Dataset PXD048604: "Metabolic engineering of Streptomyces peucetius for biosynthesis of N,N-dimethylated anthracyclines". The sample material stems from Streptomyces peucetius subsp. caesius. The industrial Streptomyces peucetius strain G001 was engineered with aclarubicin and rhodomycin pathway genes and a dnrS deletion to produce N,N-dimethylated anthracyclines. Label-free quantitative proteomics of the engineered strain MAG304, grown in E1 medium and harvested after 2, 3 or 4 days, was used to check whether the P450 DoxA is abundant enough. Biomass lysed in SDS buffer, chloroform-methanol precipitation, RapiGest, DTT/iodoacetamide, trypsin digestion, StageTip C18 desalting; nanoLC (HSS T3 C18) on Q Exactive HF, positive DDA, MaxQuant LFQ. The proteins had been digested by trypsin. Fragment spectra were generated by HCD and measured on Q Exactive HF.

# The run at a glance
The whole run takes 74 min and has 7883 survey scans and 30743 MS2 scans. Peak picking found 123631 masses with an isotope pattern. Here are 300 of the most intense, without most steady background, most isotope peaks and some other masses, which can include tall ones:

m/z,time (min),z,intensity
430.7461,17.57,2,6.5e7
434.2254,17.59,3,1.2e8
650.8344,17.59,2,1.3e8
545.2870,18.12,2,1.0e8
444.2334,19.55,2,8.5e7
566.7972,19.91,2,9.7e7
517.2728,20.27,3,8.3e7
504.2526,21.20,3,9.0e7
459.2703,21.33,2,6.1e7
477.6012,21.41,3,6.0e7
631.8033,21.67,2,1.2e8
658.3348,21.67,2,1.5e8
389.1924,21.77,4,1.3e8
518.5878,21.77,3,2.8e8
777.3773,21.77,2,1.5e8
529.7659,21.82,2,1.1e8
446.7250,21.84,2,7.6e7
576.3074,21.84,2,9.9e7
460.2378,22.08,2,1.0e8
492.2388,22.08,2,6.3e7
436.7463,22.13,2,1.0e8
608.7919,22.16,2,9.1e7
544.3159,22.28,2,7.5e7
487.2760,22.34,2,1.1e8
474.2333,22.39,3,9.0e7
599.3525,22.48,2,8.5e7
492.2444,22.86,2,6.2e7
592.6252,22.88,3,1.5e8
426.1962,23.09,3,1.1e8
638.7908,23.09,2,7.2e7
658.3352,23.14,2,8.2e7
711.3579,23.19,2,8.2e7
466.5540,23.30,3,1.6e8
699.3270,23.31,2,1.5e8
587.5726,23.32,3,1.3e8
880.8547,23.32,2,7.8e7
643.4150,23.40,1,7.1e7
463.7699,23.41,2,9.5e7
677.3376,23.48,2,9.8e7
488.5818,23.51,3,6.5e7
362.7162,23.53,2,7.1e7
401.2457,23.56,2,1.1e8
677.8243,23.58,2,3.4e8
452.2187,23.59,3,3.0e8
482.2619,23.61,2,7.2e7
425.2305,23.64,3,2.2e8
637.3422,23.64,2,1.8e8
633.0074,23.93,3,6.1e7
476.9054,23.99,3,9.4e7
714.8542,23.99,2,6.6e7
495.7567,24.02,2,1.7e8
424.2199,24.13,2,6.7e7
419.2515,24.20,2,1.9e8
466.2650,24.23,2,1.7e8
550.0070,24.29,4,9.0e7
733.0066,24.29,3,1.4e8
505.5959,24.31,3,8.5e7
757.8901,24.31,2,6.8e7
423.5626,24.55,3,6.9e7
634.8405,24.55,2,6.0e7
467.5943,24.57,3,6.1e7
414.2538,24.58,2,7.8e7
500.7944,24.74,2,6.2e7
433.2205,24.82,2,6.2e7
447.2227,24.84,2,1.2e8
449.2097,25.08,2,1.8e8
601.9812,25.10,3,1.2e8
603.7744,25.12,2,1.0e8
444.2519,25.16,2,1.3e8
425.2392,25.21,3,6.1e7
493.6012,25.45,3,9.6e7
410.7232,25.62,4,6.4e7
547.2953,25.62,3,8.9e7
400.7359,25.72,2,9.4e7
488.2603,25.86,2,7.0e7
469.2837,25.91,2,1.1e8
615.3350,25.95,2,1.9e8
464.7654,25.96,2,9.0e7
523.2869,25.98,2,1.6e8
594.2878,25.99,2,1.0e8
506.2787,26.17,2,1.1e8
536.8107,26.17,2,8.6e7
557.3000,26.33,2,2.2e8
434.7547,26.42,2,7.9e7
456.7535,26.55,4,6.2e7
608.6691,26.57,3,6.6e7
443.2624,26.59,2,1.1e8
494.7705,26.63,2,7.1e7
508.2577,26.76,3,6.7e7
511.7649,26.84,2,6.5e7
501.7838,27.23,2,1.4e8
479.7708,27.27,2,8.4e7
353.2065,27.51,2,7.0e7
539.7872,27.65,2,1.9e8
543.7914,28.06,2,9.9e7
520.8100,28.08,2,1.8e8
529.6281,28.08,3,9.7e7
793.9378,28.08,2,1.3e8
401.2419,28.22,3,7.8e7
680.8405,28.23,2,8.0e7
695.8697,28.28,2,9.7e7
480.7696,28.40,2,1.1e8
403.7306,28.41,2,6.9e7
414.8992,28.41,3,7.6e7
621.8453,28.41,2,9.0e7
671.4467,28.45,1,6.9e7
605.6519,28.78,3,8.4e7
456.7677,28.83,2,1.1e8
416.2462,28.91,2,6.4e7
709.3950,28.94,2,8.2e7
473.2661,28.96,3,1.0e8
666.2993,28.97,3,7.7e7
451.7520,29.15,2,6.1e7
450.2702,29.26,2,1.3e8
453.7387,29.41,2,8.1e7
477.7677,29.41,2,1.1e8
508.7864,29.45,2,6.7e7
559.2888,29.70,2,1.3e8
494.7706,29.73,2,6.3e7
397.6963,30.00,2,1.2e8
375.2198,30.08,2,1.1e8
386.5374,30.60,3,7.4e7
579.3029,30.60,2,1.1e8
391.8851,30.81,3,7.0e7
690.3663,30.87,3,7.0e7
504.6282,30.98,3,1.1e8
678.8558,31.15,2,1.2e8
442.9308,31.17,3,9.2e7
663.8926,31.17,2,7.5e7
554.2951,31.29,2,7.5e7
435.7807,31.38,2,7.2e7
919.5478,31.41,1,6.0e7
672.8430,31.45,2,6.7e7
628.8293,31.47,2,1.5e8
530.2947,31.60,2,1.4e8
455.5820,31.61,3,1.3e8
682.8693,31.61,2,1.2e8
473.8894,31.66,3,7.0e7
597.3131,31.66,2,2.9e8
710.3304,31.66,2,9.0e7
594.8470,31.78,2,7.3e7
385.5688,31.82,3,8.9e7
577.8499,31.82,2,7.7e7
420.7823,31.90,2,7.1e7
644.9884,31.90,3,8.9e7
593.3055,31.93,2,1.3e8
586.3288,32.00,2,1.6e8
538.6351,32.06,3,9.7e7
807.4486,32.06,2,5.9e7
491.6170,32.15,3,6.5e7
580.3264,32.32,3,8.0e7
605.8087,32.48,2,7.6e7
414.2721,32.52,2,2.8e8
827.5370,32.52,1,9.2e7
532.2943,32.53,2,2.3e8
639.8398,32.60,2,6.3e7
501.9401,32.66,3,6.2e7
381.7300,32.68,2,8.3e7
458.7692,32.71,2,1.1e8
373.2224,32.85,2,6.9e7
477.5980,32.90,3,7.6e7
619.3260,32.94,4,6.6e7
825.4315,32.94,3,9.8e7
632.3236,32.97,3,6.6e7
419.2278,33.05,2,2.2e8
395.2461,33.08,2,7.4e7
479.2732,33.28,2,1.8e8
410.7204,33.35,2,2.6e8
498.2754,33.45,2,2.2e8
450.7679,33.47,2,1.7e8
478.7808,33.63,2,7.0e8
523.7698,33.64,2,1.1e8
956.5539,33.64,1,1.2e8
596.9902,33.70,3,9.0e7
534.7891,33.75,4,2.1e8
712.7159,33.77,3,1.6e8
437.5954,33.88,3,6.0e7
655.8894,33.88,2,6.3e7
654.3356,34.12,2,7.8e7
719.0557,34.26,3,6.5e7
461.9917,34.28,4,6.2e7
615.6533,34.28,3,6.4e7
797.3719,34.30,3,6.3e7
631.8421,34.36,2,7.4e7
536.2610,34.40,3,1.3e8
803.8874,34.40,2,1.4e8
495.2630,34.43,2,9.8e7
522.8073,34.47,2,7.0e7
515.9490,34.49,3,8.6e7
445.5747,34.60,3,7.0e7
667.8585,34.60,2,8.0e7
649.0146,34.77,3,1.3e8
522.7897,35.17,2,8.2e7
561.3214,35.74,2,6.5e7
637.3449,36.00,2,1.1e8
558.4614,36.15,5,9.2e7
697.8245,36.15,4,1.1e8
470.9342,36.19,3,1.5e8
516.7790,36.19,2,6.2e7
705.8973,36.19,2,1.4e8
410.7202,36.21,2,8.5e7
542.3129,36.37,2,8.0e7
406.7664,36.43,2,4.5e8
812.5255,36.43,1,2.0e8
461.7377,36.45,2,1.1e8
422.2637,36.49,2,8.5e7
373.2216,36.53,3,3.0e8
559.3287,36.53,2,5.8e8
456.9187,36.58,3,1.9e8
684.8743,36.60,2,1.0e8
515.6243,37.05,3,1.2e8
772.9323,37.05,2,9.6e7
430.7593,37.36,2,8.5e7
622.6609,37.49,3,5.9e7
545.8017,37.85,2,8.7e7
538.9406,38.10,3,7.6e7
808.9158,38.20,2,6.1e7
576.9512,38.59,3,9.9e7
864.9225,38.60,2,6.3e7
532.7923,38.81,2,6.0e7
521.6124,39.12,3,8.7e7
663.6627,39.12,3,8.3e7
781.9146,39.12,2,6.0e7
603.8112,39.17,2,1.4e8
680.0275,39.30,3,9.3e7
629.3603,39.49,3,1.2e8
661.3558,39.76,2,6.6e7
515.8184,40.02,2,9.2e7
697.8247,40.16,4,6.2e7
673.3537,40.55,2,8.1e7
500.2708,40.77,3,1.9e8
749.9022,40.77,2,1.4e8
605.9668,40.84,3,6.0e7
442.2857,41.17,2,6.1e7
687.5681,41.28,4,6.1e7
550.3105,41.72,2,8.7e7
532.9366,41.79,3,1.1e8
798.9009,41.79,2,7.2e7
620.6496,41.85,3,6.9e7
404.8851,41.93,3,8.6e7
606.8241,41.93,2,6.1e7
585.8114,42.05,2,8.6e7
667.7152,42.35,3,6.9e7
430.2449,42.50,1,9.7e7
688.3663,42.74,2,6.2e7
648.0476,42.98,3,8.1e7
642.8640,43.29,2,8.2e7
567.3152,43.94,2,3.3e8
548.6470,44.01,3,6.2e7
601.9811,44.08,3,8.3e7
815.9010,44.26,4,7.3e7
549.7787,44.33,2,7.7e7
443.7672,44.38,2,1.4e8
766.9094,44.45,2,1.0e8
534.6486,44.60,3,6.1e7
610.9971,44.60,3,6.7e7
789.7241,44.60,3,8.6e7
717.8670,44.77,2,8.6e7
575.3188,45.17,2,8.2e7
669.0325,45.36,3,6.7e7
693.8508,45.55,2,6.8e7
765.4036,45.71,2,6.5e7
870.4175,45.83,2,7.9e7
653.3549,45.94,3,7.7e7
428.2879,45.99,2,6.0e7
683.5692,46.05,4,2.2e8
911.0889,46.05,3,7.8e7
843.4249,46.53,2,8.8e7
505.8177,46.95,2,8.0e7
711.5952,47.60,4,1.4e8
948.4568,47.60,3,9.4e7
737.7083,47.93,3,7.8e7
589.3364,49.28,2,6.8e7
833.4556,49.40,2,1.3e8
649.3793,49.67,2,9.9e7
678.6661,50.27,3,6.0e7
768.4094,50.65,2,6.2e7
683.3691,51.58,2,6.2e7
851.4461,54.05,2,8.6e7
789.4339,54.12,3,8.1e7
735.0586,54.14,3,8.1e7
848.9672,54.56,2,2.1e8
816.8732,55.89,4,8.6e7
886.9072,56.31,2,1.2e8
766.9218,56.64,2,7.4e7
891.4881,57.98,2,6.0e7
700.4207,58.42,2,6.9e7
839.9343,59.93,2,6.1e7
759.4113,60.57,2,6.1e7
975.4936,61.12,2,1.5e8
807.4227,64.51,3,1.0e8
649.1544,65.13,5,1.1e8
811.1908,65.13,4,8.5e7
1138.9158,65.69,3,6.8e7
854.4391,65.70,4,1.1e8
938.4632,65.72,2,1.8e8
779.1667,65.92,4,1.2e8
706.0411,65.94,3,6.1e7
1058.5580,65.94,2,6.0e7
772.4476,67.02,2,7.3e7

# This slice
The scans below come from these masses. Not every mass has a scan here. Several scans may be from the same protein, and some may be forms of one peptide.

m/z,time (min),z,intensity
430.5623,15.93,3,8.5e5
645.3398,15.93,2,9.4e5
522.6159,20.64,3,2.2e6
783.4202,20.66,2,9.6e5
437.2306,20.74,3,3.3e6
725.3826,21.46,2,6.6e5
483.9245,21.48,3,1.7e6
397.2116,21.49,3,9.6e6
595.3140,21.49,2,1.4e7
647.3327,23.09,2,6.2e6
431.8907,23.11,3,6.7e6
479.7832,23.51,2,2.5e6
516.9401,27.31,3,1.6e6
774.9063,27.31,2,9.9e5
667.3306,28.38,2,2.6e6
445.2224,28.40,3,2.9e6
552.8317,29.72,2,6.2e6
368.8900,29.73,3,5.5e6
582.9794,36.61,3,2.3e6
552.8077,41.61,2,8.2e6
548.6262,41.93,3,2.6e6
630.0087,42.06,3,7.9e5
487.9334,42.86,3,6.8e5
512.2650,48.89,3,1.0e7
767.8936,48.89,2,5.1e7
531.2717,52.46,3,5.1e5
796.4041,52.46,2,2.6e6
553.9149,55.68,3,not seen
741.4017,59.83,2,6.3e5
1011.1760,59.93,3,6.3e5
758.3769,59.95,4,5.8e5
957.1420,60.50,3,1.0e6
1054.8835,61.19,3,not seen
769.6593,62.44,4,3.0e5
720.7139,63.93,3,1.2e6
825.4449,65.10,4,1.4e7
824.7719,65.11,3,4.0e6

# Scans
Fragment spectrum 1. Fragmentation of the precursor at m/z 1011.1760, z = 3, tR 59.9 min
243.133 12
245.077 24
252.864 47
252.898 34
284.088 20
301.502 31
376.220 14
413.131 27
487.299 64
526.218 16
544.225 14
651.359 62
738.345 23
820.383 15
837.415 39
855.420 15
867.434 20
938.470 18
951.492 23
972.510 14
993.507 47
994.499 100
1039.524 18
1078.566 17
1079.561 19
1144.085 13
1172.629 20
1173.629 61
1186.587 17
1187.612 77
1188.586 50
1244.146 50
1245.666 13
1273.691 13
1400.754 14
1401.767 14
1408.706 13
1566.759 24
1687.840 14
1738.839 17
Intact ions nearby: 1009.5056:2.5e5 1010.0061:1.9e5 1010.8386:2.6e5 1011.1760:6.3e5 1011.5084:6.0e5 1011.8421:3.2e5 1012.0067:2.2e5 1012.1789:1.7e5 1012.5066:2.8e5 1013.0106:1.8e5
Plausible peptides:
1. EGDELLSMNVVRPGTFVFTATDGGYAKR selected as M+1 0.90
Protein: DNA gyrase subunit A (gyrA, A0ABY6I8N7)
Explained peaks: {"b3-18": 284.09, "b4-18": 413.13, "b5-18": 526.22, "b5": 544.23, "y6": 651.36, "y8": 867.43, "y9": 938.47, "y10": 1039.52, "y20^2": 1078.57, "y21^2": 1144.09, "y11": 1186.59, "y22^2": 1187.61, "y23^2": 1244.15, "y16": 1687.84}

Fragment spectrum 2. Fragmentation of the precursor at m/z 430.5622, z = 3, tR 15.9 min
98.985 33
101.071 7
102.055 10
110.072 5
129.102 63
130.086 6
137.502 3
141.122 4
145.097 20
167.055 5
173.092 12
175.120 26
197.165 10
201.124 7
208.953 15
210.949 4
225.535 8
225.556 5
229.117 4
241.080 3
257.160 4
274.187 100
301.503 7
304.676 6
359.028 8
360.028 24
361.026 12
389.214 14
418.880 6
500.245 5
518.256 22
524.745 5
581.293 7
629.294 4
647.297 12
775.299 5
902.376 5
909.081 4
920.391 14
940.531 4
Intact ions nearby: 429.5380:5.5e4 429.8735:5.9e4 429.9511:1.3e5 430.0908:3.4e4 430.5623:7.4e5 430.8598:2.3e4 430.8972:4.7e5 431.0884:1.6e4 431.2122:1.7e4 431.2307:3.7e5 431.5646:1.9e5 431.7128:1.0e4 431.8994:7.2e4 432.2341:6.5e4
Plausible peptides:
1. KIKDGTEEDVR 0.99
Explained peaks: {"imm(E)": 102.06, "y1": 175.12, "y2-17": 257.16, "y2": 274.19, "y3": 389.21, "y4-18": 500.25, "y4": 518.26, "y9^2": 524.75, "y10^2": 581.29, "y5-18": 629.29, "y5": 647.30, "y8-18": 902.38, "y8": 920.39}

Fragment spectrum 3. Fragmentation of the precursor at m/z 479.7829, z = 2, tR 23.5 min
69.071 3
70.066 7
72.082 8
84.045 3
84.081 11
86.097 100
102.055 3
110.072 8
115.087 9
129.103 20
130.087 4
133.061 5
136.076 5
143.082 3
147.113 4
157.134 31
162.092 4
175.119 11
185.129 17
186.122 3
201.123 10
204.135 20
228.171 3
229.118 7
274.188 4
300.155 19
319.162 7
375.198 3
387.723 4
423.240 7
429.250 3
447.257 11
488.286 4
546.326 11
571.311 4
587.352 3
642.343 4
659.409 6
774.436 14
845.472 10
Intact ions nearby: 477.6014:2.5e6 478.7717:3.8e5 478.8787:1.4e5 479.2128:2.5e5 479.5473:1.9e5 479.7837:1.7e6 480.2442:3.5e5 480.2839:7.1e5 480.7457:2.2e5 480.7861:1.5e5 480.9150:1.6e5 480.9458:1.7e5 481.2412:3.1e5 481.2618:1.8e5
Plausible peptides:
1. IADLVKDGK 0.99
Protein: DNA gyrase subunit A (gyrA, A0ABY6I8N7)
Explained peaks: {"imm(V)": 72.08, "imm(K-17)": 84.08, "imm(L/I)": 86.10, "y1-18": 129.10, "y1-17": 130.09, "y1": 147.11, "a2": 157.13, "b2": 185.13, "y2-18": 186.12, "int DL-28": 201.12, "y2": 204.14, "int VK": 228.17, "int DL": 229.12, "b3": 300.16, "y3": 319.16, "y7^2": 387.72, "y8^2": 423.24, "y4-18": 429.25, "y4": 447.26, "y5": 546.33, "y6": 659.41, "y7": 774.44, "y8": 845.47}

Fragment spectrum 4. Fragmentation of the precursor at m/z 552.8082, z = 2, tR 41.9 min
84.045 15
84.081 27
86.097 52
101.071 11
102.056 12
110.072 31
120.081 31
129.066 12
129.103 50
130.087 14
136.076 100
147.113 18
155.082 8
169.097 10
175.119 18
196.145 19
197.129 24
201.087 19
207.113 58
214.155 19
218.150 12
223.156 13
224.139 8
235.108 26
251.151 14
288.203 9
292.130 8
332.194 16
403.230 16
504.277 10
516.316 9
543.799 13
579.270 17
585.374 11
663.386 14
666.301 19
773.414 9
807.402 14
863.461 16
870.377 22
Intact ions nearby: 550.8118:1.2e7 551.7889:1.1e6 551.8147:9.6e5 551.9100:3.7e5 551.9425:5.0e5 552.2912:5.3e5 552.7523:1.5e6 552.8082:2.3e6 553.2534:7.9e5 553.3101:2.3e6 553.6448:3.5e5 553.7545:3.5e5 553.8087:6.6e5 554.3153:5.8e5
Plausible peptides:
1. QLAEFLAGQK 0.99
Explained peaks: {"imm(E-18)": 84.05, "imm(K-17)": 84.08, "imm(L/I)": 86.10, "a1": 101.07, "imm(E)": 102.06, "imm(F)": 120.08, "y1-18": 129.10, "y1-17": 130.09, "y1": 147.11, "a2": 214.16, "b2-18": 224.14, "y3": 332.19, "y4": 403.23, "y5": 516.32, "precursor-18^2": 543.80, "y6": 663.39, "b7": 773.41, "y8": 863.46}

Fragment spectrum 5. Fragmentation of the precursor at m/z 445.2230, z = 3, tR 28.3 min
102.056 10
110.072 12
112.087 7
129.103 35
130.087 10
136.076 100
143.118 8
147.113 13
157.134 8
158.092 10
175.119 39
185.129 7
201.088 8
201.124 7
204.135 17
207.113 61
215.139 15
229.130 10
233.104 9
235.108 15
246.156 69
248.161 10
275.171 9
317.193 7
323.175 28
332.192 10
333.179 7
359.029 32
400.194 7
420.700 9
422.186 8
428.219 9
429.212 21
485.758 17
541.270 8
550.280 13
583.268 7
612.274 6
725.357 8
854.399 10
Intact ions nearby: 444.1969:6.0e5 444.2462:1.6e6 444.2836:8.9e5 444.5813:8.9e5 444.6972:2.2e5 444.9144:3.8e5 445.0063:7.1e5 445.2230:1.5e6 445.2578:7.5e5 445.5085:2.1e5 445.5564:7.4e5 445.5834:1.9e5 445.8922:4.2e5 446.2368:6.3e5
Plausible peptides:
1. AYELPDAGRDAR 0.99
Protein: DNA gyrase subunit A (gyrA, A0ABY6I8N7)
Explained peaks: {"imm(E)": 102.06, "imm(R-17)": 112.09, "imm(Y)": 136.08, "y1-17": 158.09, "y1": 175.12, "a2": 207.11, "y2-17": 229.13, "b2": 235.11, "y2": 246.16, "y6^2": 323.18, "int DAGR": 400.19, "y8-17^2": 420.70, "y8^2": 429.21, "y9^2": 485.76, "y10-18^2": 541.27, "y10^2": 550.28, "int PDAGRD": 612.27}

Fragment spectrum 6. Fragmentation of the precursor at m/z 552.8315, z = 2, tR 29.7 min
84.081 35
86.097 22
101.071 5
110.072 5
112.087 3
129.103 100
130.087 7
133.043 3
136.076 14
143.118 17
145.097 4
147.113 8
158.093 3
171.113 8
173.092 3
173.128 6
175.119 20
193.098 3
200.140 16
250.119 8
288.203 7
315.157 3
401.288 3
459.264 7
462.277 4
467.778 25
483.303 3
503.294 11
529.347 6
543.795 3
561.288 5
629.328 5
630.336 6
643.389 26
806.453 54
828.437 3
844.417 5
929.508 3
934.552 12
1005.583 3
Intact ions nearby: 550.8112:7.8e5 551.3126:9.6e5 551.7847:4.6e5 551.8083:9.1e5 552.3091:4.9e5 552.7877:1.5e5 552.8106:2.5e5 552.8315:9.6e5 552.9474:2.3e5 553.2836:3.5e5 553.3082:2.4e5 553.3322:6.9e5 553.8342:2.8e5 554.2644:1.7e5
Plausible peptides:
1. VAKYNQLLR 0.99
Protein: Enolase (eno, A0ABY6I711)
Explained peaks: {"imm(K-17)": 84.08, "imm(L/I)": 86.10, "imm(Q)": 101.07, "imm(R-17)": 112.09, "imm(Y)": 136.08, "a2": 143.12, "y1-17": 158.09, "b2": 171.11, "y1": 175.12, "int AK": 200.14, "y2": 288.20, "y3": 401.29, "y7-17^2": 459.26, "b4": 462.28, "y7^2": 467.78, "y8^2": 503.29, "y4": 529.35, "y5": 643.39, "y6": 806.45, "y7": 934.55, "y8": 1005.58}

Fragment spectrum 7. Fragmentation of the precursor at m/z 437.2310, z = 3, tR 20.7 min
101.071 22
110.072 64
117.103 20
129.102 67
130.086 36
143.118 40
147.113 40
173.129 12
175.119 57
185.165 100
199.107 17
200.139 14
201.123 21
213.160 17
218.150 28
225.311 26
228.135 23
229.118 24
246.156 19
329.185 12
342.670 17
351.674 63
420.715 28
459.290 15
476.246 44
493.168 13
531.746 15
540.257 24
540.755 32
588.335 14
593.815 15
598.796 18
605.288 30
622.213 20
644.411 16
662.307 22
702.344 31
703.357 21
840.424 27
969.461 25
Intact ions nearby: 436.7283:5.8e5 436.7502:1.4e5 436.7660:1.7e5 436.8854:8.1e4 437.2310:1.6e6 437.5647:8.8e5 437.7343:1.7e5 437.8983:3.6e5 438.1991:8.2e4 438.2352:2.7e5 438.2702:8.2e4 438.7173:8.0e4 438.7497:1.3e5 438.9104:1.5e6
Plausible peptides:
1. IVQEHDELQAK 0.99
Protein: DNA gyrase subunit A (gyrA, A0ABY6I8N7)
Explained peaks: {"imm(Q)": 101.07, "imm(H)": 110.07, "y1-18": 129.10, "y1-17": 130.09, "y1": 147.11, "a2": 185.17, "y2-18": 200.14, "y2-17": 201.12, "b2": 213.16, "y2": 218.15, "int VQ": 228.14, "y3-17": 329.19, "y7^2": 420.72, "y4": 459.29, "y9-18^2": 540.26, "y9-17^2": 540.76, "y5": 588.34, "y10^2": 598.80, "y6": 703.36, "y7": 840.42, "y8": 969.46}

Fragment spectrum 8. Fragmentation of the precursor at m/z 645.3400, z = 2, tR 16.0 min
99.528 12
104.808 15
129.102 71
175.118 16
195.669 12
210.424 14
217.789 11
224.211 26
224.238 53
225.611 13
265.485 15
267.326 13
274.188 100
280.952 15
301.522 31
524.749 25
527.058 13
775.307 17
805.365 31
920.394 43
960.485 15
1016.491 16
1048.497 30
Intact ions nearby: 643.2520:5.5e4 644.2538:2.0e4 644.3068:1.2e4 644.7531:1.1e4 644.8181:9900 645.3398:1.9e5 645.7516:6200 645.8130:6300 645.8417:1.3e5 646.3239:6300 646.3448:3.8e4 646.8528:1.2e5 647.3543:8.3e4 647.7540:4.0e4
The same neutral mass as scan 2, at another charge and at about the same time. The peaks in common include that scan's y1, y2, y8 and y9^2.
Plausible peptides:
1. KIKDGTEEDVR 0.99
Explained peaks: {"y1": 175.12, "y2": 274.19, "y9^2": 524.75, "y7": 805.37, "y8": 920.39, "b9": 1016.49, "y9": 1048.50}

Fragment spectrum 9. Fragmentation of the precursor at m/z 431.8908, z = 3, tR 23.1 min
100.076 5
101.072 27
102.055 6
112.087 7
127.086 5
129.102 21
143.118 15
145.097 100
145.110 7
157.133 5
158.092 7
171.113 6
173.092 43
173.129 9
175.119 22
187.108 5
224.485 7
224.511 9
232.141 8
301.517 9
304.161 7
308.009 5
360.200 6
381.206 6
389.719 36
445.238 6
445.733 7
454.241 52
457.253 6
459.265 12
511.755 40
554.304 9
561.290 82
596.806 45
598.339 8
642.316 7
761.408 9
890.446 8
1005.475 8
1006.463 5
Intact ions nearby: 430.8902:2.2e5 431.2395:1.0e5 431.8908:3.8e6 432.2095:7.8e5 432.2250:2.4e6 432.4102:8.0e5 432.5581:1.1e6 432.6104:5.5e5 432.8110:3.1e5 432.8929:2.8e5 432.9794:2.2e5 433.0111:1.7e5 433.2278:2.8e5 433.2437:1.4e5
Plausible peptides:
1. TAVDEYRVQGR 0.99
Protein: DNA gyrase subunit A (gyrA, A0ABY6I8N7)
Explained peaks: {"imm(Q)": 101.07, "imm(E)": 102.06, "imm(R-17)": 112.09, "int AV-28": 143.12, "a2": 145.10, "y1-17": 158.09, "int AV": 171.11, "b2": 173.09, "y1": 175.12, "y2": 232.14, "y3": 360.20, "y6-17^2": 381.21, "y6^2": 389.72, "y7-18^2": 445.24, "y7-17^2": 445.73, "y7^2": 454.24, "y4": 459.27, "y8^2": 511.76, "y9^2": 561.29, "y10^2": 596.81, "y5-17": 598.34, "y6-17": 761.41, "y7-17": 890.45, "y8-17": 1005.48}

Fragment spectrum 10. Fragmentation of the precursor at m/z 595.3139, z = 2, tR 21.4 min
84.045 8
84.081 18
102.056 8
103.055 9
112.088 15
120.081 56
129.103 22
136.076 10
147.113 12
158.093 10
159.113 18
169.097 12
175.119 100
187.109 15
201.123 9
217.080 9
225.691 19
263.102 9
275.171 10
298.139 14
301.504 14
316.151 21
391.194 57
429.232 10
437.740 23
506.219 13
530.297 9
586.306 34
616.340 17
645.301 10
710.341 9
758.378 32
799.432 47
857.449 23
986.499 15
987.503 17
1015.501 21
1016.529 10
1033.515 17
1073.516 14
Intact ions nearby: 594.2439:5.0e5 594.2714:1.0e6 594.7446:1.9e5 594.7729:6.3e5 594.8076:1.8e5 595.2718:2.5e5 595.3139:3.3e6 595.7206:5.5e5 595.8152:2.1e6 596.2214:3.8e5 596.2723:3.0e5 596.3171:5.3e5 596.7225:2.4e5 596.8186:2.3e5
Plausible peptides:
1. VSEVLRDSER 0.99
Explained peaks: {"imm(E-18)": 84.05, "imm(E)": 102.06, "imm(R-17)": 112.09, "y1-17": 158.09, "a2": 159.11, "b2-18": 169.10, "y1": 175.12, "b2": 187.11, "b3-18": 298.14, "b3": 316.15, "y3": 391.19, "y7-17^2": 429.23, "y7^2": 437.74, "y4": 506.22, "precursor-18^2": 586.31, "y5-17": 645.30, "y6-17": 758.38, "b7": 799.43, "y7-17": 857.45, "y8-17": 986.50, "y8-17 iso1": 987.50, "b9": 1015.50, "y9-17": 1073.52}

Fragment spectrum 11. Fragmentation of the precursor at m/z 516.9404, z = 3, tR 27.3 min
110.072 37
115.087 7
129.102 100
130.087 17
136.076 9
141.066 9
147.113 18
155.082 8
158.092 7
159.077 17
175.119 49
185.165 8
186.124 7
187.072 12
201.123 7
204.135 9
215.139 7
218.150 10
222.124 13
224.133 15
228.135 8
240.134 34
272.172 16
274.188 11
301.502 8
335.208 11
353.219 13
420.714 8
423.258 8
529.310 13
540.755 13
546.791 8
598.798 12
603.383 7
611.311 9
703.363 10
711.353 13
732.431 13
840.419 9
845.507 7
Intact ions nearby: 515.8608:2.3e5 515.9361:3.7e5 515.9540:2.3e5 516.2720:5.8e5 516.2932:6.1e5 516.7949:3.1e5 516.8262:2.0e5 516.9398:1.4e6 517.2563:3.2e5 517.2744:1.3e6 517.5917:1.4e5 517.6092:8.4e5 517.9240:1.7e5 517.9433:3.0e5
Relative to scan 7, the neutral mass is about 239.13 Da heavier. Shared peaks include that scan's y1, y2, y6, y7, y7^2 and y10^2.
Plausible peptides:
1. [Gln->pyro-Glu]-QKIVQEHDELQAK 0.99
Protein: DNA gyrase subunit A (gyrA, A0ABY6I8N7)
Explained peaks: {"imm(H)": 110.07, "y1-18": 129.10, "y1-17": 130.09, "y1": 147.11, "y2-17": 201.12, "y2": 218.15, "b2-18": 222.12, "b2": 240.13, "b3-18": 335.21, "b3": 353.22, "y7^2": 420.71, "y9-17^2": 540.76, "y10^2": 598.80, "y6": 703.36, "y7": 840.42}

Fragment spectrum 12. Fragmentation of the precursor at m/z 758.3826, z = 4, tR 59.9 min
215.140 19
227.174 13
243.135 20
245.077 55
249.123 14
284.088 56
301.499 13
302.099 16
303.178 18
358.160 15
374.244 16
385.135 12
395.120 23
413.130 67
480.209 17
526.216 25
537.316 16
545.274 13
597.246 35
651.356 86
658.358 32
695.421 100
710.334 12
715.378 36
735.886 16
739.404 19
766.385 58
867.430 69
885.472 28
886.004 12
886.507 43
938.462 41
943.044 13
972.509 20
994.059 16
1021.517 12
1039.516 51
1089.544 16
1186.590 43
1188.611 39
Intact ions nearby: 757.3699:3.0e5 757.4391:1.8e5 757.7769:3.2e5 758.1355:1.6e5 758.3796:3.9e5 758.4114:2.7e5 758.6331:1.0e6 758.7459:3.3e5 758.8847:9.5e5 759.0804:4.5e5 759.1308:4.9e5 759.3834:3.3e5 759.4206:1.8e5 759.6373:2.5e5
Plausible peptides:
1. EGDELLSMNVVRPGTFVFTATDGGYAKR 0.90
Protein: DNA gyrase subunit A (gyrA, A0ABY6I8N7)
Explained peaks: {"int EL-28": 215.14, "int LL": 227.17, "int EL": 243.14, "int DE": 245.08, "int TF": 249.12, "b3-18": 284.09, "b3": 302.10, "int DEL": 358.16, "y3": 374.24, "b4-18": 413.13, "b5-18": 526.22, "y4": 537.32, "y6": 651.36, "y7": 766.39, "y8": 867.43, "y9": 938.46, "y10-18": 1021.52, "y10": 1039.52, "y11": 1186.59}

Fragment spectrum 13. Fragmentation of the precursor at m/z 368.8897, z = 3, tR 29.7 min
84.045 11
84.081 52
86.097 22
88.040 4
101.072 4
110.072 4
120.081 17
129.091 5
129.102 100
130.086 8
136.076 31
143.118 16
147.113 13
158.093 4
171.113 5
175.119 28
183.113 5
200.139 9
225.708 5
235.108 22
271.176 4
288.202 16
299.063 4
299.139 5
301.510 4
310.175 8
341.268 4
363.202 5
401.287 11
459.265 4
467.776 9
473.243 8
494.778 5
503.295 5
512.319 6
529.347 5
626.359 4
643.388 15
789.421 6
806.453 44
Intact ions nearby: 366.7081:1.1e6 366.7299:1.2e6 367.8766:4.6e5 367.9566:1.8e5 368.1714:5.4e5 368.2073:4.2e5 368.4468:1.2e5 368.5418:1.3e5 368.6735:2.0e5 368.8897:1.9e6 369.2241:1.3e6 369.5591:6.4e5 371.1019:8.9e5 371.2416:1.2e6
Same neutral mass as scan 6, in a different charge state and at about the same time. The peaks in common include scan 6's y1, y2, y3, y4, y5, y6, y7^2 and y8^2.
Plausible peptides:
1. VAKYNQLLR 0.99
Protein: Enolase (eno, A0ABY6I711)
Explained peaks: {"imm(Q-17)": 84.05, "imm(K-17)": 84.08, "imm(L/I)": 86.10, "imm(Q)": 101.07, "imm(Y)": 136.08, "a2": 143.12, "y1-17": 158.09, "b2": 171.11, "y1": 175.12, "int AK": 200.14, "y2-17": 271.18, "y2": 288.20, "int AKY": 363.20, "y3": 401.29, "y7-17^2": 459.27, "y7^2": 467.78, "y8-17^2": 494.78, "y8^2": 503.30, "y4-17": 512.32, "y4": 529.35, "y5-17": 626.36, "y5": 643.39, "y6-17": 789.42, "y6": 806.45}

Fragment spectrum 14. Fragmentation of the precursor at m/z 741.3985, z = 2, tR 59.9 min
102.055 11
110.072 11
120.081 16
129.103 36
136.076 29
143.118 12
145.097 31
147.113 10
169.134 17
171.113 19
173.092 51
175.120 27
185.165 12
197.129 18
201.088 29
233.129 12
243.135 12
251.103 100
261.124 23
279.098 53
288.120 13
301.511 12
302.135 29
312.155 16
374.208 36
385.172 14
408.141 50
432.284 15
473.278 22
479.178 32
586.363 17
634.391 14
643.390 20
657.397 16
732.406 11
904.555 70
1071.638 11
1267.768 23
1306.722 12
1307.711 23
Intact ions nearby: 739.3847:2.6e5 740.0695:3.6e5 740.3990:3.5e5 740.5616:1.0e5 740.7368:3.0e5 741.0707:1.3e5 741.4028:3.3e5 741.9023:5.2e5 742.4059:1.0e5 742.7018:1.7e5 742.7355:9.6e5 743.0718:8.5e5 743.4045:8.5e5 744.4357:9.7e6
Plausible peptides:
1. DYEAVPYLVLATK 0.99
Protein: DNA gyrase subunit A (gyrA, A0ABY6I8N7)
Explained peaks: {"imm(E)": 102.06, "y1-18": 129.10, "imm(Y)": 136.08, "y1": 147.11, "a2": 251.10, "b2": 279.10, "int PYL": 374.21, "b3": 408.14, "y4": 432.28, "int VPYL": 473.28, "b4": 479.18, "int PYLVL": 586.36, "int PYLVLA": 657.40, "y8": 904.56}

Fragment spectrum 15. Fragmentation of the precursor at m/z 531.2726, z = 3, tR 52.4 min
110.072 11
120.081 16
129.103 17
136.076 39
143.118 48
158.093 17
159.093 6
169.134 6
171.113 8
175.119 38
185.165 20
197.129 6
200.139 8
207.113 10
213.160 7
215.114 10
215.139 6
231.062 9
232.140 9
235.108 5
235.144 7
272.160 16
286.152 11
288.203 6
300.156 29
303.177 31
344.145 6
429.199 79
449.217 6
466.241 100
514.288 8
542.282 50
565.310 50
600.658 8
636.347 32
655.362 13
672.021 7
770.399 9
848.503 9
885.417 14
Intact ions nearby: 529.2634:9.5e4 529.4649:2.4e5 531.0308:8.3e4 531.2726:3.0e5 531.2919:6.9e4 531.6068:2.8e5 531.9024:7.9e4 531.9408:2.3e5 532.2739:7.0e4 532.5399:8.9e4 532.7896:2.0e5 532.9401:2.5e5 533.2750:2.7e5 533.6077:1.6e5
Plausible peptides:
1. [Carbamidomethyl]-IEEILDDAAVYAGR 0.90
Protein: Enolase (eno, A0ABY6I711)
Explained peaks: {"imm(Y)": 136.08, "a1": 143.12, "y1-17": 158.09, "b1": 171.11, "y1": 175.12, "int YA-28": 207.11, "y2-17": 215.11, "int DD": 231.06, "y2": 232.14, "int YA": 235.11, "a2": 272.16, "y3-17": 286.15, "b2": 300.16, "y3": 303.18, "int LDD": 344.15, "b3": 429.20, "y4-17": 449.22, "y4": 466.24, "a4": 514.29, "b4": 542.28, "y5": 565.31, "y6": 636.35, "b5": 655.36, "b6": 770.40, "b7": 885.42}

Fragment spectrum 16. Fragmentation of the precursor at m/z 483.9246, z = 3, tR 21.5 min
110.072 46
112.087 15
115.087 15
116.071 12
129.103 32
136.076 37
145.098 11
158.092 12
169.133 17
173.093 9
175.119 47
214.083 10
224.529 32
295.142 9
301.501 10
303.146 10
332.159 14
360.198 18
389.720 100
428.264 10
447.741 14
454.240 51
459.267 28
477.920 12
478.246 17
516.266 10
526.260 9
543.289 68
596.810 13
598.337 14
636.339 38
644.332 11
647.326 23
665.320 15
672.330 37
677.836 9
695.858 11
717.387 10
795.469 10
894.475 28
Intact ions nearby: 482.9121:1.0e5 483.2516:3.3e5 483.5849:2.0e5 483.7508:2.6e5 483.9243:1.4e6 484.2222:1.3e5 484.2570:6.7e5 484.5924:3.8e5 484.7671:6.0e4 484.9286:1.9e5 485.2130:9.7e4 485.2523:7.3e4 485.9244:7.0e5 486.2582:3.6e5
Compared with scan 9, this peptide measures about 156.10 Da heavier. Shared peaks include scan 9's y1, y3, y4, y6^2, y7^2 and y10^2.
Plausible peptides:
1. RTAVDEYRVQGR 0.99
Protein: DNA gyrase subunit A (gyrA, A0ABY6I8N7)
Explained peaks: {"imm(R-17)": 112.09, "imm(Y)": 136.08, "int TA-28": 145.10, "y1-17": 158.09, "int TA": 173.09, "y1": 175.12, "y3": 360.20, "y6^2": 389.72, "b4": 428.26, "y7^2": 454.24, "y4": 459.27, "precursor-18^3": 477.92, "precursor-17^3": 478.25, "b5-17": 526.26, "b5": 543.29, "y10^2": 596.81, "y5-17": 598.34, "a6": 644.33, "y11^2": 647.33, "b6": 672.33}

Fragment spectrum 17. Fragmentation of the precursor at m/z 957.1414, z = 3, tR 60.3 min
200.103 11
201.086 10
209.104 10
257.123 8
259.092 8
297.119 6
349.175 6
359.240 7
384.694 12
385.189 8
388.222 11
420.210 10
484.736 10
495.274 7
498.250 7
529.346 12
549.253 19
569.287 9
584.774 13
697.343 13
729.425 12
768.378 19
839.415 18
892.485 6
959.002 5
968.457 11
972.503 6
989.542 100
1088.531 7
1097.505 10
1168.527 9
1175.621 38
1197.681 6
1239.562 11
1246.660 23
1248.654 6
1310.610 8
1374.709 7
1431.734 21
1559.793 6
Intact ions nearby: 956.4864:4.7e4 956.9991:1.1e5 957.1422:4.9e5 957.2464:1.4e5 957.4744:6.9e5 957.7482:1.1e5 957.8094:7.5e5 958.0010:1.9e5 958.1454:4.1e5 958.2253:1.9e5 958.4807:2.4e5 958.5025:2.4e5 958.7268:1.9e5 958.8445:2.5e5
Plausible peptides:
1. HAFAAAQAAEEAAAQGQAWPYAEAVLAR 0.99
Explained peaks: {"int AQ": 200.10, "int AE": 201.09, "b2": 209.10, "int AQG": 257.12, "int EE": 259.09, "b7^2": 349.18, "y3": 359.24, "b8^2": 384.69, "b9^2": 420.21, "b10^2": 484.74, "y9^2": 495.27, "b5": 498.25, "y5": 529.35, "b11^2": 549.25, "b6": 569.29, "b12^2": 584.77, "b7": 697.34, "y7": 729.43, "b8": 768.38, "b9": 839.42, "y8": 892.49, "b10": 968.46, "y9-17": 972.50, "y9": 989.54, "b11": 1097.51, "b12": 1168.53, "y10": 1175.62, "b13": 1239.56, "y11": 1246.66, "b14": 1310.61, "y12": 1374.71, "y13": 1431.73, "y14": 1559.79}

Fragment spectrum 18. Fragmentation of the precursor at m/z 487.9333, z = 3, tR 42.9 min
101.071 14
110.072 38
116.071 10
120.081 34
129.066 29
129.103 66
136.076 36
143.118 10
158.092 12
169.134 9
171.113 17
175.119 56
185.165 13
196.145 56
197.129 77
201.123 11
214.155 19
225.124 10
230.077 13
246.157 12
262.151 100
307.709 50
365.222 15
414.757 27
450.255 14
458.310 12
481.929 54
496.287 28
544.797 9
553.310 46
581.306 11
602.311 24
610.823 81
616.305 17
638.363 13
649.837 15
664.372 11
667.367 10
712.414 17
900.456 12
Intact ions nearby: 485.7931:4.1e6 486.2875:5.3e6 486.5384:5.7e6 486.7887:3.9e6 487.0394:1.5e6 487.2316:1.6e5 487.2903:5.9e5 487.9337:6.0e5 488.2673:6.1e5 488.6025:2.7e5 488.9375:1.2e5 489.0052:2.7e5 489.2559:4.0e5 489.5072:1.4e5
Plausible peptides:
1. QIDNYVDRLVAR 0.99
Explained peaks: {"a1": 101.07, "imm(Y)": 136.08, "int VA-28": 143.12, "y1-17": 158.09, "int VA": 171.11, "y1": 175.12, "a2": 214.16, "b2-17": 225.12, "int DN": 230.08, "y2": 246.16, "y5^2": 307.71, "y6^2": 365.22, "y7^2": 414.76, "y4": 458.31, "precursor-18^3": 481.93, "y8^2": 496.29, "y9-17^2": 544.80, "y9^2": 553.31, "y10-17^2": 602.31, "y10^2": 610.82, "y11^2": 667.37, "y6-17": 712.41}

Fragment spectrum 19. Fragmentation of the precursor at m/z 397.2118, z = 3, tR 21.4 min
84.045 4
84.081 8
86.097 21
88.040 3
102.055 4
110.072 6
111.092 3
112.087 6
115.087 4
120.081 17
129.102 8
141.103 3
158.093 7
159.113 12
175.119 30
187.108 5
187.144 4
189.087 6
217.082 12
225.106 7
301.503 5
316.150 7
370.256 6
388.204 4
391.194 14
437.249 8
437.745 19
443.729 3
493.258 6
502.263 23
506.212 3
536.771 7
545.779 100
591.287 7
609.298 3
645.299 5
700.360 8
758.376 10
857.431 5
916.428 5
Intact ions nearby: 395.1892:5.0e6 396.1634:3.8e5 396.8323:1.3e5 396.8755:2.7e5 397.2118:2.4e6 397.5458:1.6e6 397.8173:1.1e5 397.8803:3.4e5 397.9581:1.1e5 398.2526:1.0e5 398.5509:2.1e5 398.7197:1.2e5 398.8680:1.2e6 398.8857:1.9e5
The same neutral mass as scan 10, at another charge and at about the same time. Shared peaks include scan 10's b2, b3, y1, y3 and y7^2.
Plausible peptides:
1. VSEVLRDSER 0.99
Explained peaks: {"imm(E-18)": 84.05, "imm(L/I)": 86.10, "imm(D)": 88.04, "imm(E)": 102.06, "imm(R-17)": 112.09, "y1-17": 158.09, "a2": 159.11, "y1": 175.12, "b2": 187.11, "int SE-28": 189.09, "int SE": 217.08, "b3": 316.15, "y6^2": 388.20, "y3": 391.19, "y7^2": 437.75, "y8-18^2": 493.26, "y8^2": 502.26, "y9-18^2": 536.77, "y9^2": 545.78, "y5-17": 645.30, "y6-17": 758.38}

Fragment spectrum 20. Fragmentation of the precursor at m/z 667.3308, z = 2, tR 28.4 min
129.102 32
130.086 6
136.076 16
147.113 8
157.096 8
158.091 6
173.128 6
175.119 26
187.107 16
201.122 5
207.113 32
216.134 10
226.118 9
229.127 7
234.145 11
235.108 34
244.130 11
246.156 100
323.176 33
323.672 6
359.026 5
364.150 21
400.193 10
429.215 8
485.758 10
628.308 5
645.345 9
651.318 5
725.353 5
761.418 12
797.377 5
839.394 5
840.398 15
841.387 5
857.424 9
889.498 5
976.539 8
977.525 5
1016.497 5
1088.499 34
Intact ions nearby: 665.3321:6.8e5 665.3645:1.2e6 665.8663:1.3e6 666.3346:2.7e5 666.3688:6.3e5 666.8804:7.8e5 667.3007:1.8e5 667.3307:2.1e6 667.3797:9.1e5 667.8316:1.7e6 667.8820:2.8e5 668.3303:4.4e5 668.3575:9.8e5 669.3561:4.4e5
Same neutral mass as scan 5, in a different charge state and at about the same time. Recurring here: that scan's b2, y1, y2, y6^2, y8^2 and y9^2.
Plausible peptides:
1. AYELPDAGRDAR 0.99
Protein: DNA gyrase subunit A (gyrA, A0ABY6I8N7)
Explained peaks: {"imm(Y)": 136.08, "y1-17": 158.09, "y1": 175.12, "a2": 207.11, "y2-17": 229.13, "b2": 235.11, "y2": 246.16, "y6^2": 323.18, "b3": 364.15, "int DAGR": 400.19, "y8^2": 429.22, "y9^2": 485.76, "y6": 645.35, "y8-17": 840.40, "y8": 857.42, "b10": 1088.50}

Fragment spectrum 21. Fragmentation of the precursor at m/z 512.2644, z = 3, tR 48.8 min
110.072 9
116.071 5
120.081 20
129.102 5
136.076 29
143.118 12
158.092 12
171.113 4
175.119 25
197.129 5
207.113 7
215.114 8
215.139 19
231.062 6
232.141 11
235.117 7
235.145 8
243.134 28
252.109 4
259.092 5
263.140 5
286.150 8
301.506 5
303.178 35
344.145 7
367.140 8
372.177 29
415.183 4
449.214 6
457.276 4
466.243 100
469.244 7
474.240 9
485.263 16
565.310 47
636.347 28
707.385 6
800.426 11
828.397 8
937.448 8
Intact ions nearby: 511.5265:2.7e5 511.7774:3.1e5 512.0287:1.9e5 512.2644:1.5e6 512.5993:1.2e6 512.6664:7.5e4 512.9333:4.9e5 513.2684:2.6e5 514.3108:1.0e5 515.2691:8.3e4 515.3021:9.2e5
Relative to scan 15, this peptide measures about 57.02 Da lighter. Recurring here: scan 15's y1, y2, y3, y4, y5 and y6. Shifted by that mass: that scan's b2 to 243.13, b3 to 372.18, b4 to 485.26, b7 to 828.40.
Plausible peptides:
1. IEEILDDAAVYAGR 0.99
Protein: Enolase (eno, A0ABY6I711)
Explained peaks: {"imm(Y)": 136.08, "int AV-28": 143.12, "y1-17": 158.09, "int AV": 171.11, "y1": 175.12, "y2-17": 215.11, "a2": 215.14, "int DD": 231.06, "y2": 232.14, "int VY-28": 235.15, "b2": 243.13, "int EE": 259.09, "int VY": 263.14, "y3-17": 286.15, "y3": 303.18, "int LDD": 344.15, "b3": 372.18, "int LDDA": 415.18, "y4-17": 449.21, "y4": 466.24, "b4": 485.26, "y5": 565.31, "y6": 636.35, "y7": 707.39, "b7": 828.40, "y9": 937.45}

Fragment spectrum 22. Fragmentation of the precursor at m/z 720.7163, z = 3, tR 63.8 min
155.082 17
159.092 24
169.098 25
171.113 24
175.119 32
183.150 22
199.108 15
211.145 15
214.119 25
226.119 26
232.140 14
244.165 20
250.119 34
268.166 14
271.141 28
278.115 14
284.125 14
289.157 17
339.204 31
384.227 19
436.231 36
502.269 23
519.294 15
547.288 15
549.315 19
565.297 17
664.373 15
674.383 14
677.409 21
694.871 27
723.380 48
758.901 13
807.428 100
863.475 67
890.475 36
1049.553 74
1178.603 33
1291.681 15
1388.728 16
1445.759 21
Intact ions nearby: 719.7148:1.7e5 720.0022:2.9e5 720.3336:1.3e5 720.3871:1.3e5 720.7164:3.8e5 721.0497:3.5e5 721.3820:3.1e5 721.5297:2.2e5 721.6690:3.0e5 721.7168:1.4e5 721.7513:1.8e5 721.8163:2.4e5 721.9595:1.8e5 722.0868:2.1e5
Plausible peptides:
1. LGVNYPAGPLEWGEKLGFGR 0.99
Explained peaks: {"int GP": 155.08, "imm(W)": 159.09, "int PA": 169.10, "b2": 171.11, "y1": 175.12, "int PL-28": 183.15, "int PL": 211.15, "int VN": 214.12, "int PAG": 226.12, "y2": 232.14, "int NY-28": 250.12, "int GPL": 268.17, "int GVN": 271.14, "int NY": 278.12, "int AGPL": 339.20, "b4": 384.23, "y4": 436.23, "a5": 519.29, "b5": 547.29, "y5": 549.32, "int PAGPLE": 565.30, "y6": 677.41, "y12^2": 694.87, "y13^2": 723.38, "y14^2": 758.90, "y15^2": 807.43, "y8": 863.48, "y9": 1049.55, "y10": 1178.60, "y11": 1291.68, "y12": 1388.73, "y13": 1445.76}

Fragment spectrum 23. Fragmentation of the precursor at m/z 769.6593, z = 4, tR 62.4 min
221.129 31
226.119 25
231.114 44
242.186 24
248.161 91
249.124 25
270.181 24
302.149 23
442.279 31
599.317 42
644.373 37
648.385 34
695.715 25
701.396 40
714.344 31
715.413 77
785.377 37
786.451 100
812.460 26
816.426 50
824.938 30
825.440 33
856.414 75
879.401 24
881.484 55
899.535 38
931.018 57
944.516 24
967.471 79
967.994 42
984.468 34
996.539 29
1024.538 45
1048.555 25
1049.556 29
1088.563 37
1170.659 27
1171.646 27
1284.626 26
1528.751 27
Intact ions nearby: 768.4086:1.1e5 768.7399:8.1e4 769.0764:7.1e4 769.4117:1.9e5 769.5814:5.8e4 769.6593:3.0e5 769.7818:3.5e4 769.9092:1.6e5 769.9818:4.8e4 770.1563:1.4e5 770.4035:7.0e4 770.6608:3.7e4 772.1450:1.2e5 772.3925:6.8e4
Plausible peptides:
1. FTATAAKPSFIREDLLVMVQAADHVDTK selected as M+1 0.90
Explained peaks: {"a2": 221.13, "b2-18": 231.11, "y2": 248.16, "b2": 249.12, "b3-18": 302.15, "y5": 599.32, "y6": 714.34, "y7": 785.38, "b15-17^2": 816.43, "b15^2": 824.94, "b15^2 iso1": 825.44, "y8": 856.41, "b16^2": 881.48, "b17^2": 931.02, "y9": 984.47, "b18^2": 996.54}

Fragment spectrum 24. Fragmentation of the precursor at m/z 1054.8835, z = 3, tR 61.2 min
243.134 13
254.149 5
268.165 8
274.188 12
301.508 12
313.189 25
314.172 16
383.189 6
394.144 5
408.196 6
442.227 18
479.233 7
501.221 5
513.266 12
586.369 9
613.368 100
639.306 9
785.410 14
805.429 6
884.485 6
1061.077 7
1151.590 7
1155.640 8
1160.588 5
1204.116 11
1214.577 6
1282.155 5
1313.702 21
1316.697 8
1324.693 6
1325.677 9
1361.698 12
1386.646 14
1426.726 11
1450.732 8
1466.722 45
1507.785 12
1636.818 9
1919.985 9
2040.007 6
Plausible peptides: unknown

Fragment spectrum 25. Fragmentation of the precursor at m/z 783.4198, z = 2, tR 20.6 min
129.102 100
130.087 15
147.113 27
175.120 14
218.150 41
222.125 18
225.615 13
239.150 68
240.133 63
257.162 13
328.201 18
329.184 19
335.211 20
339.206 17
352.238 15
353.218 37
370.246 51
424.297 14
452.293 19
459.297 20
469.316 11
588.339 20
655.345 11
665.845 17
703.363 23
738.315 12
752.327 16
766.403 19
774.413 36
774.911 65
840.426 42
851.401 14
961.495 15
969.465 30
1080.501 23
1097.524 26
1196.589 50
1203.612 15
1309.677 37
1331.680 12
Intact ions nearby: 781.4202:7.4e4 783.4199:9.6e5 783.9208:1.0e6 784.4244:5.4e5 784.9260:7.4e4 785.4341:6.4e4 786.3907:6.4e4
Relative to scan 11, this peptide measures about 17.03 Da heavier. Recurring here: scan 11's y1, y2, y6 and y7. Shifted by that mass: scan 11's b2 to 257.16, b3 to 370.25.
Plausible peptides:
1. QKIVQEHDELQAK 0.99
Protein: DNA gyrase subunit A (gyrA, A0ABY6I8N7)
Explained peaks: {"y1-18": 129.10, "y1-17": 130.09, "y1": 147.11, "y2": 218.15, "b2-18": 239.15, "b2-17": 240.13, "b2": 257.16, "y3-18": 328.20, "y3-17": 329.18, "b3-18": 352.24, "b3-17": 353.22, "b3": 370.25, "b4-17": 452.29, "y4": 459.30, "b4": 469.32, "y5": 588.34, "y11^2": 655.35, "b11-18^2": 665.85, "y6": 703.36, "precursor-18^2": 774.41, "precursor-17^2": 774.91, "y7": 840.43, "y8": 969.47, "y9-17": 1080.50, "y9": 1097.52, "y10": 1196.59, "b10-17": 1203.61, "y11": 1309.68}

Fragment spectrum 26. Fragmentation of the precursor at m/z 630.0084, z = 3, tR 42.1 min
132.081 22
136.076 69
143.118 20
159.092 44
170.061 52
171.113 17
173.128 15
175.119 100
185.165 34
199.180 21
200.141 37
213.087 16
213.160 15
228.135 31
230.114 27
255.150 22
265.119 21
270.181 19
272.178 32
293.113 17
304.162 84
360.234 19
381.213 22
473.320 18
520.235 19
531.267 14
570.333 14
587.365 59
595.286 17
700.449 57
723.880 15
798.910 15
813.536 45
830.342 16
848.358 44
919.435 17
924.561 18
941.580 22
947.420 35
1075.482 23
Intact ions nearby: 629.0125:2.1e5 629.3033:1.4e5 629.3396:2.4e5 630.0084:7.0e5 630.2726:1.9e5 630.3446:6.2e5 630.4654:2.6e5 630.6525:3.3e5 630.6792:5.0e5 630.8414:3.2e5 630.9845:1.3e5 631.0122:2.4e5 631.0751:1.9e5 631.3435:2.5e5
Plausible peptides:
1. ETGRDTMGVQLINLGKR 0.99
Protein: DNA gyrase subunit A (gyrA, A0ABY6I8N7)
Explained peaks: {"int LG-28": 143.12, "int LG": 171.11, "y1": 175.12, "int VQ-28": 200.14, "b2-18": 213.09, "int VQ": 228.14, "y3": 360.23, "y4": 473.32, "y5-17": 570.33, "y5": 587.37, "y6": 700.45, "y7": 813.54, "b8-18": 830.34, "b8": 848.36, "a9": 919.44, "y8-17": 924.56, "y8": 941.58, "b9": 947.42, "b10": 1075.48}

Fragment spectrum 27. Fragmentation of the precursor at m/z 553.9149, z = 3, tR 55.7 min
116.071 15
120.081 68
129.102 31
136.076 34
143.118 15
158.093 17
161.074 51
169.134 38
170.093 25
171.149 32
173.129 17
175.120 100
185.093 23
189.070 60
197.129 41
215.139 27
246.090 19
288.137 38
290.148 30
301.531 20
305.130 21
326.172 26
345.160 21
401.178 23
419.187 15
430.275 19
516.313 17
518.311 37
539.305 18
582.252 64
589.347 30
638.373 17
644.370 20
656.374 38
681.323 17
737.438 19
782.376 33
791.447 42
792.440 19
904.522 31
Plausible peptides: none found

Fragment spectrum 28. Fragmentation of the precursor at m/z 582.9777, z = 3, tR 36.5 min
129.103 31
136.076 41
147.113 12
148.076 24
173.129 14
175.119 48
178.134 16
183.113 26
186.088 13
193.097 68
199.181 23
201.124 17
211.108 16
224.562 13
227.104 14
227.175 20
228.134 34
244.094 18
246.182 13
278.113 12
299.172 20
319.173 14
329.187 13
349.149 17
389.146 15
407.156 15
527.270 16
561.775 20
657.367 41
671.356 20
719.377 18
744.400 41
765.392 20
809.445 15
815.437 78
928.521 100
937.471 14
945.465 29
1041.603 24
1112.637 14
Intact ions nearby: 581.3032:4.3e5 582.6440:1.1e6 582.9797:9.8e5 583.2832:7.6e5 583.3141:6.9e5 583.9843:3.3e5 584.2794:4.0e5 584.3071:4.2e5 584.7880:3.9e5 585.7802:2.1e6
Plausible peptides:
1. INEYNAILASPEKQR selected as M+1 0.90
2. INEYN[Deamidated]AILASPEKQR 0.10
Protein: DNA gyrase subunit A (gyrA, A0ABY6I8N7)
Explained peaks for the leading candidate: {"imm(Y)": 136.08, "y1": 175.12, "int NA": 186.09, "int IL-28": 199.18, "b2-17": 211.11, "int PE": 227.10, "int IL": 227.18, "b2": 228.13, "int NE": 244.09, "int YN": 278.11, "int NAI": 299.17, "y5^2": 329.19, "int YNA": 349.15, "int NEY-18": 389.15, "int NEY": 407.16, "y5": 657.37, "y6": 744.40, "y7": 815.44, "y8": 928.52, "y9": 1041.60, "y10": 1112.64}

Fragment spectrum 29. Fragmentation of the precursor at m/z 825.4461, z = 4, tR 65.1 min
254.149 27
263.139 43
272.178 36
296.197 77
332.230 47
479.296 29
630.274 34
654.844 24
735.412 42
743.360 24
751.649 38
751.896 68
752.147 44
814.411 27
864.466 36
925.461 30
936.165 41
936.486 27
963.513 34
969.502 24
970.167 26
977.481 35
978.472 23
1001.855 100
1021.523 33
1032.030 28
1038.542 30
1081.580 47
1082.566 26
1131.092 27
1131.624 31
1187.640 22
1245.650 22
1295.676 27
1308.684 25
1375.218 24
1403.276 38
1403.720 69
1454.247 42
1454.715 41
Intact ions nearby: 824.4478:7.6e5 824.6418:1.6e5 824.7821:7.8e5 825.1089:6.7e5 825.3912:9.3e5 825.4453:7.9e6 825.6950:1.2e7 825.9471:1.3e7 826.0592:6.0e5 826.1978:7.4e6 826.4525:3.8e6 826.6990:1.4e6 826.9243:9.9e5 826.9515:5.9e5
Plausible peptides: unidentified

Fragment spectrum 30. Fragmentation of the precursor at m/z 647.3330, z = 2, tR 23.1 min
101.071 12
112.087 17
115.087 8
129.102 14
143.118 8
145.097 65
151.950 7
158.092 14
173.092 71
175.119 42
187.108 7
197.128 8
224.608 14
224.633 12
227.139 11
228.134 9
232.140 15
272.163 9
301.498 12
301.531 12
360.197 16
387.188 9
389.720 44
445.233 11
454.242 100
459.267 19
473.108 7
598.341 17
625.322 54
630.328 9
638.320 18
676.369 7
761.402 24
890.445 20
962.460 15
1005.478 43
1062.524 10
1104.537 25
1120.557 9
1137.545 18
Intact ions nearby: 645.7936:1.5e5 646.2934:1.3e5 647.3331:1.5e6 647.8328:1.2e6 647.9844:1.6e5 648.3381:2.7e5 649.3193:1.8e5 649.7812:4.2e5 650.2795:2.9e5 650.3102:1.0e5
The same neutral mass as scan 9, at another charge and at about the same time. Recurring here: that scan's b2, y1, y2, y3, y4, y6^2 and y7^2.
Plausible peptides:
1. TAVDEYRVQGR 0.99
Protein: DNA gyrase subunit A (gyrA, A0ABY6I8N7)
Explained peaks: {"imm(Q)": 101.07, "imm(R-17)": 112.09, "a2": 145.10, "y1-17": 158.09, "b2": 173.09, "y1": 175.12, "int VQ": 228.13, "y2": 232.14, "b3": 272.16, "y3": 360.20, "b4": 387.19, "y6^2": 389.72, "y7-18^2": 445.23, "y7^2": 454.24, "y4": 459.27, "y5-17": 598.34, "precursor-18^2": 638.32, "y6-17": 761.40, "y7-17": 890.45, "y8-17": 1005.48, "b9": 1062.52, "y9-17": 1104.54}

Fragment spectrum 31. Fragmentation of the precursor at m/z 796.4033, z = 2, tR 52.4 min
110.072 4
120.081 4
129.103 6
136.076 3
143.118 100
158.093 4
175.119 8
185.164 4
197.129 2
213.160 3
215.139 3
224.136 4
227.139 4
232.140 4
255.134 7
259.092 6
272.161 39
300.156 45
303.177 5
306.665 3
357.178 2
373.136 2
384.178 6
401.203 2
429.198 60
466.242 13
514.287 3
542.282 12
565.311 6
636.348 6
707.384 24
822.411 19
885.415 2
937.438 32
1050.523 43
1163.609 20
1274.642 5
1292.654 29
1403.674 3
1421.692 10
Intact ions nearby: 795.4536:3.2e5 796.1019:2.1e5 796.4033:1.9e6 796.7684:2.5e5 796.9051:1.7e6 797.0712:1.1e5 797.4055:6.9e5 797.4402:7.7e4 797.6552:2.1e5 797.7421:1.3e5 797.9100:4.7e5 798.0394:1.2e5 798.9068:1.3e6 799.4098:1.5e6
The same neutral mass as scan 15, in a different charge state and at about the same time. The peaks in common include scan 15's b4, b7, y1, y2, y3, y4, y5 and y6.
Plausible peptides:
1. [Carbamidomethyl]-IEEILDDAAVYAGR 0.85
Protein: Enolase (eno, A0ABY6I711)
Explained peaks: {"imm(Y)": 136.08, "a1": 143.12, "y1-17": 158.09, "y1": 175.12, "y2": 232.14, "int EE": 259.09, "a2": 272.16, "b2": 300.16, "y3": 303.18, "int DAAV": 357.18, "int DDAA": 373.14, "a3": 401.20, "b3": 429.20, "y4": 466.24, "a4": 514.29, "b4": 542.28, "y5": 565.31, "y6": 636.35, "y7": 707.38, "y8": 822.41, "b7": 885.42, "y9": 937.44, "y10": 1050.52, "y11": 1163.61, "y12-18": 1274.64, "y12": 1292.65, "y13-18": 1403.67, "y13": 1421.69}

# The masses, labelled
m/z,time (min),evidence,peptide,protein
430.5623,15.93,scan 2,KIKDGTEEDVR,-
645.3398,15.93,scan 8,KIKDGTEEDVR,-
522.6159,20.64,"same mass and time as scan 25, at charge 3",QKIVQEHDELQAK,gyrA
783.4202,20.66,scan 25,QKIVQEHDELQAK,gyrA
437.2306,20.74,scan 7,IVQEHDELQAK,gyrA
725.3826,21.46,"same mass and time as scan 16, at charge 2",RTAVDEYRVQGR,gyrA
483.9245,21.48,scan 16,RTAVDEYRVQGR,gyrA
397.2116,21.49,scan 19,VSEVLRDSER,-
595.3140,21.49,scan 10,VSEVLRDSER,-
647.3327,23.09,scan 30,TAVDEYRVQGR,gyrA
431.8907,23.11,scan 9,TAVDEYRVQGR,gyrA
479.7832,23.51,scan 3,IADLVKDGK,gyrA
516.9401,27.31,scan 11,[Gln->pyro-Glu]-QKIVQEHDELQAK,gyrA
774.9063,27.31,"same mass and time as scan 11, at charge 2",[Gln->pyro-Glu]-QKIVQEHDELQAK,gyrA
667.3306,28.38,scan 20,AYELPDAGRDAR,gyrA
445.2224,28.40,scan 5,AYELPDAGRDAR,gyrA
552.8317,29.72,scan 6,VAKYNQLLR,eno
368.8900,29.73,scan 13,VAKYNQLLR,eno
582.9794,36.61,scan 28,INEYNAILASPEKQR selected as M+1,gyrA
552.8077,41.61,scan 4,QLAEFLAGQK,-
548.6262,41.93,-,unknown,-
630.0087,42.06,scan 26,ETGRDTMGVQLINLGKR,gyrA
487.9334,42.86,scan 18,QIDNYVDRLVAR,-
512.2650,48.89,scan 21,IEEILDDAAVYAGR,eno
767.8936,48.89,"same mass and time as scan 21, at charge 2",IEEILDDAAVYAGR,eno
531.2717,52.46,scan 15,[Carbamidomethyl]-IEEILDDAAVYAGR,eno
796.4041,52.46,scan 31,[Carbamidomethyl]-IEEILDDAAVYAGR,eno
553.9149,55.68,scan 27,unknown,-
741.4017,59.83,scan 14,DYEAVPYLVLATK,gyrA
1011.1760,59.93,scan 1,EGDELLSMNVVRPGTFVFTATDGGYAKR selected as M+1,gyrA
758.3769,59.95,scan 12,EGDELLSMNVVRPGTFVFTATDGGYAKR,gyrA
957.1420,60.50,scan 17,HAFAAAQAAEEAAAQGQAWPYAEAVLAR,-
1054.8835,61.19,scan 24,unknown,-
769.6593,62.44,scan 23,FTATAAKPSFIREDLLVMVQAADHVDTK selected as M+1,-
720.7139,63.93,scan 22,LGVNYPAGPLEWGEKLGFGR,-
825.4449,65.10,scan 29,unknown,-
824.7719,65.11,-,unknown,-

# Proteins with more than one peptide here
- Scans 1, 3, 5, 7, 9, 11, 12, 14, 16, 20, 25, 26, 28 and 30: 10 peptides of DNA gyrase subunit A (gyrA, A0ABY6I8N7). These scans cover residues 294-302, 456-483, 588-599, 623-635, 719-757 and 805-821 of its 867 residues.
- Scans 6, 13, 15, 21 and 31: 2 peptides of Enolase (eno, A0ABY6I711). These scans cover residues 398-420 of its 430 residues.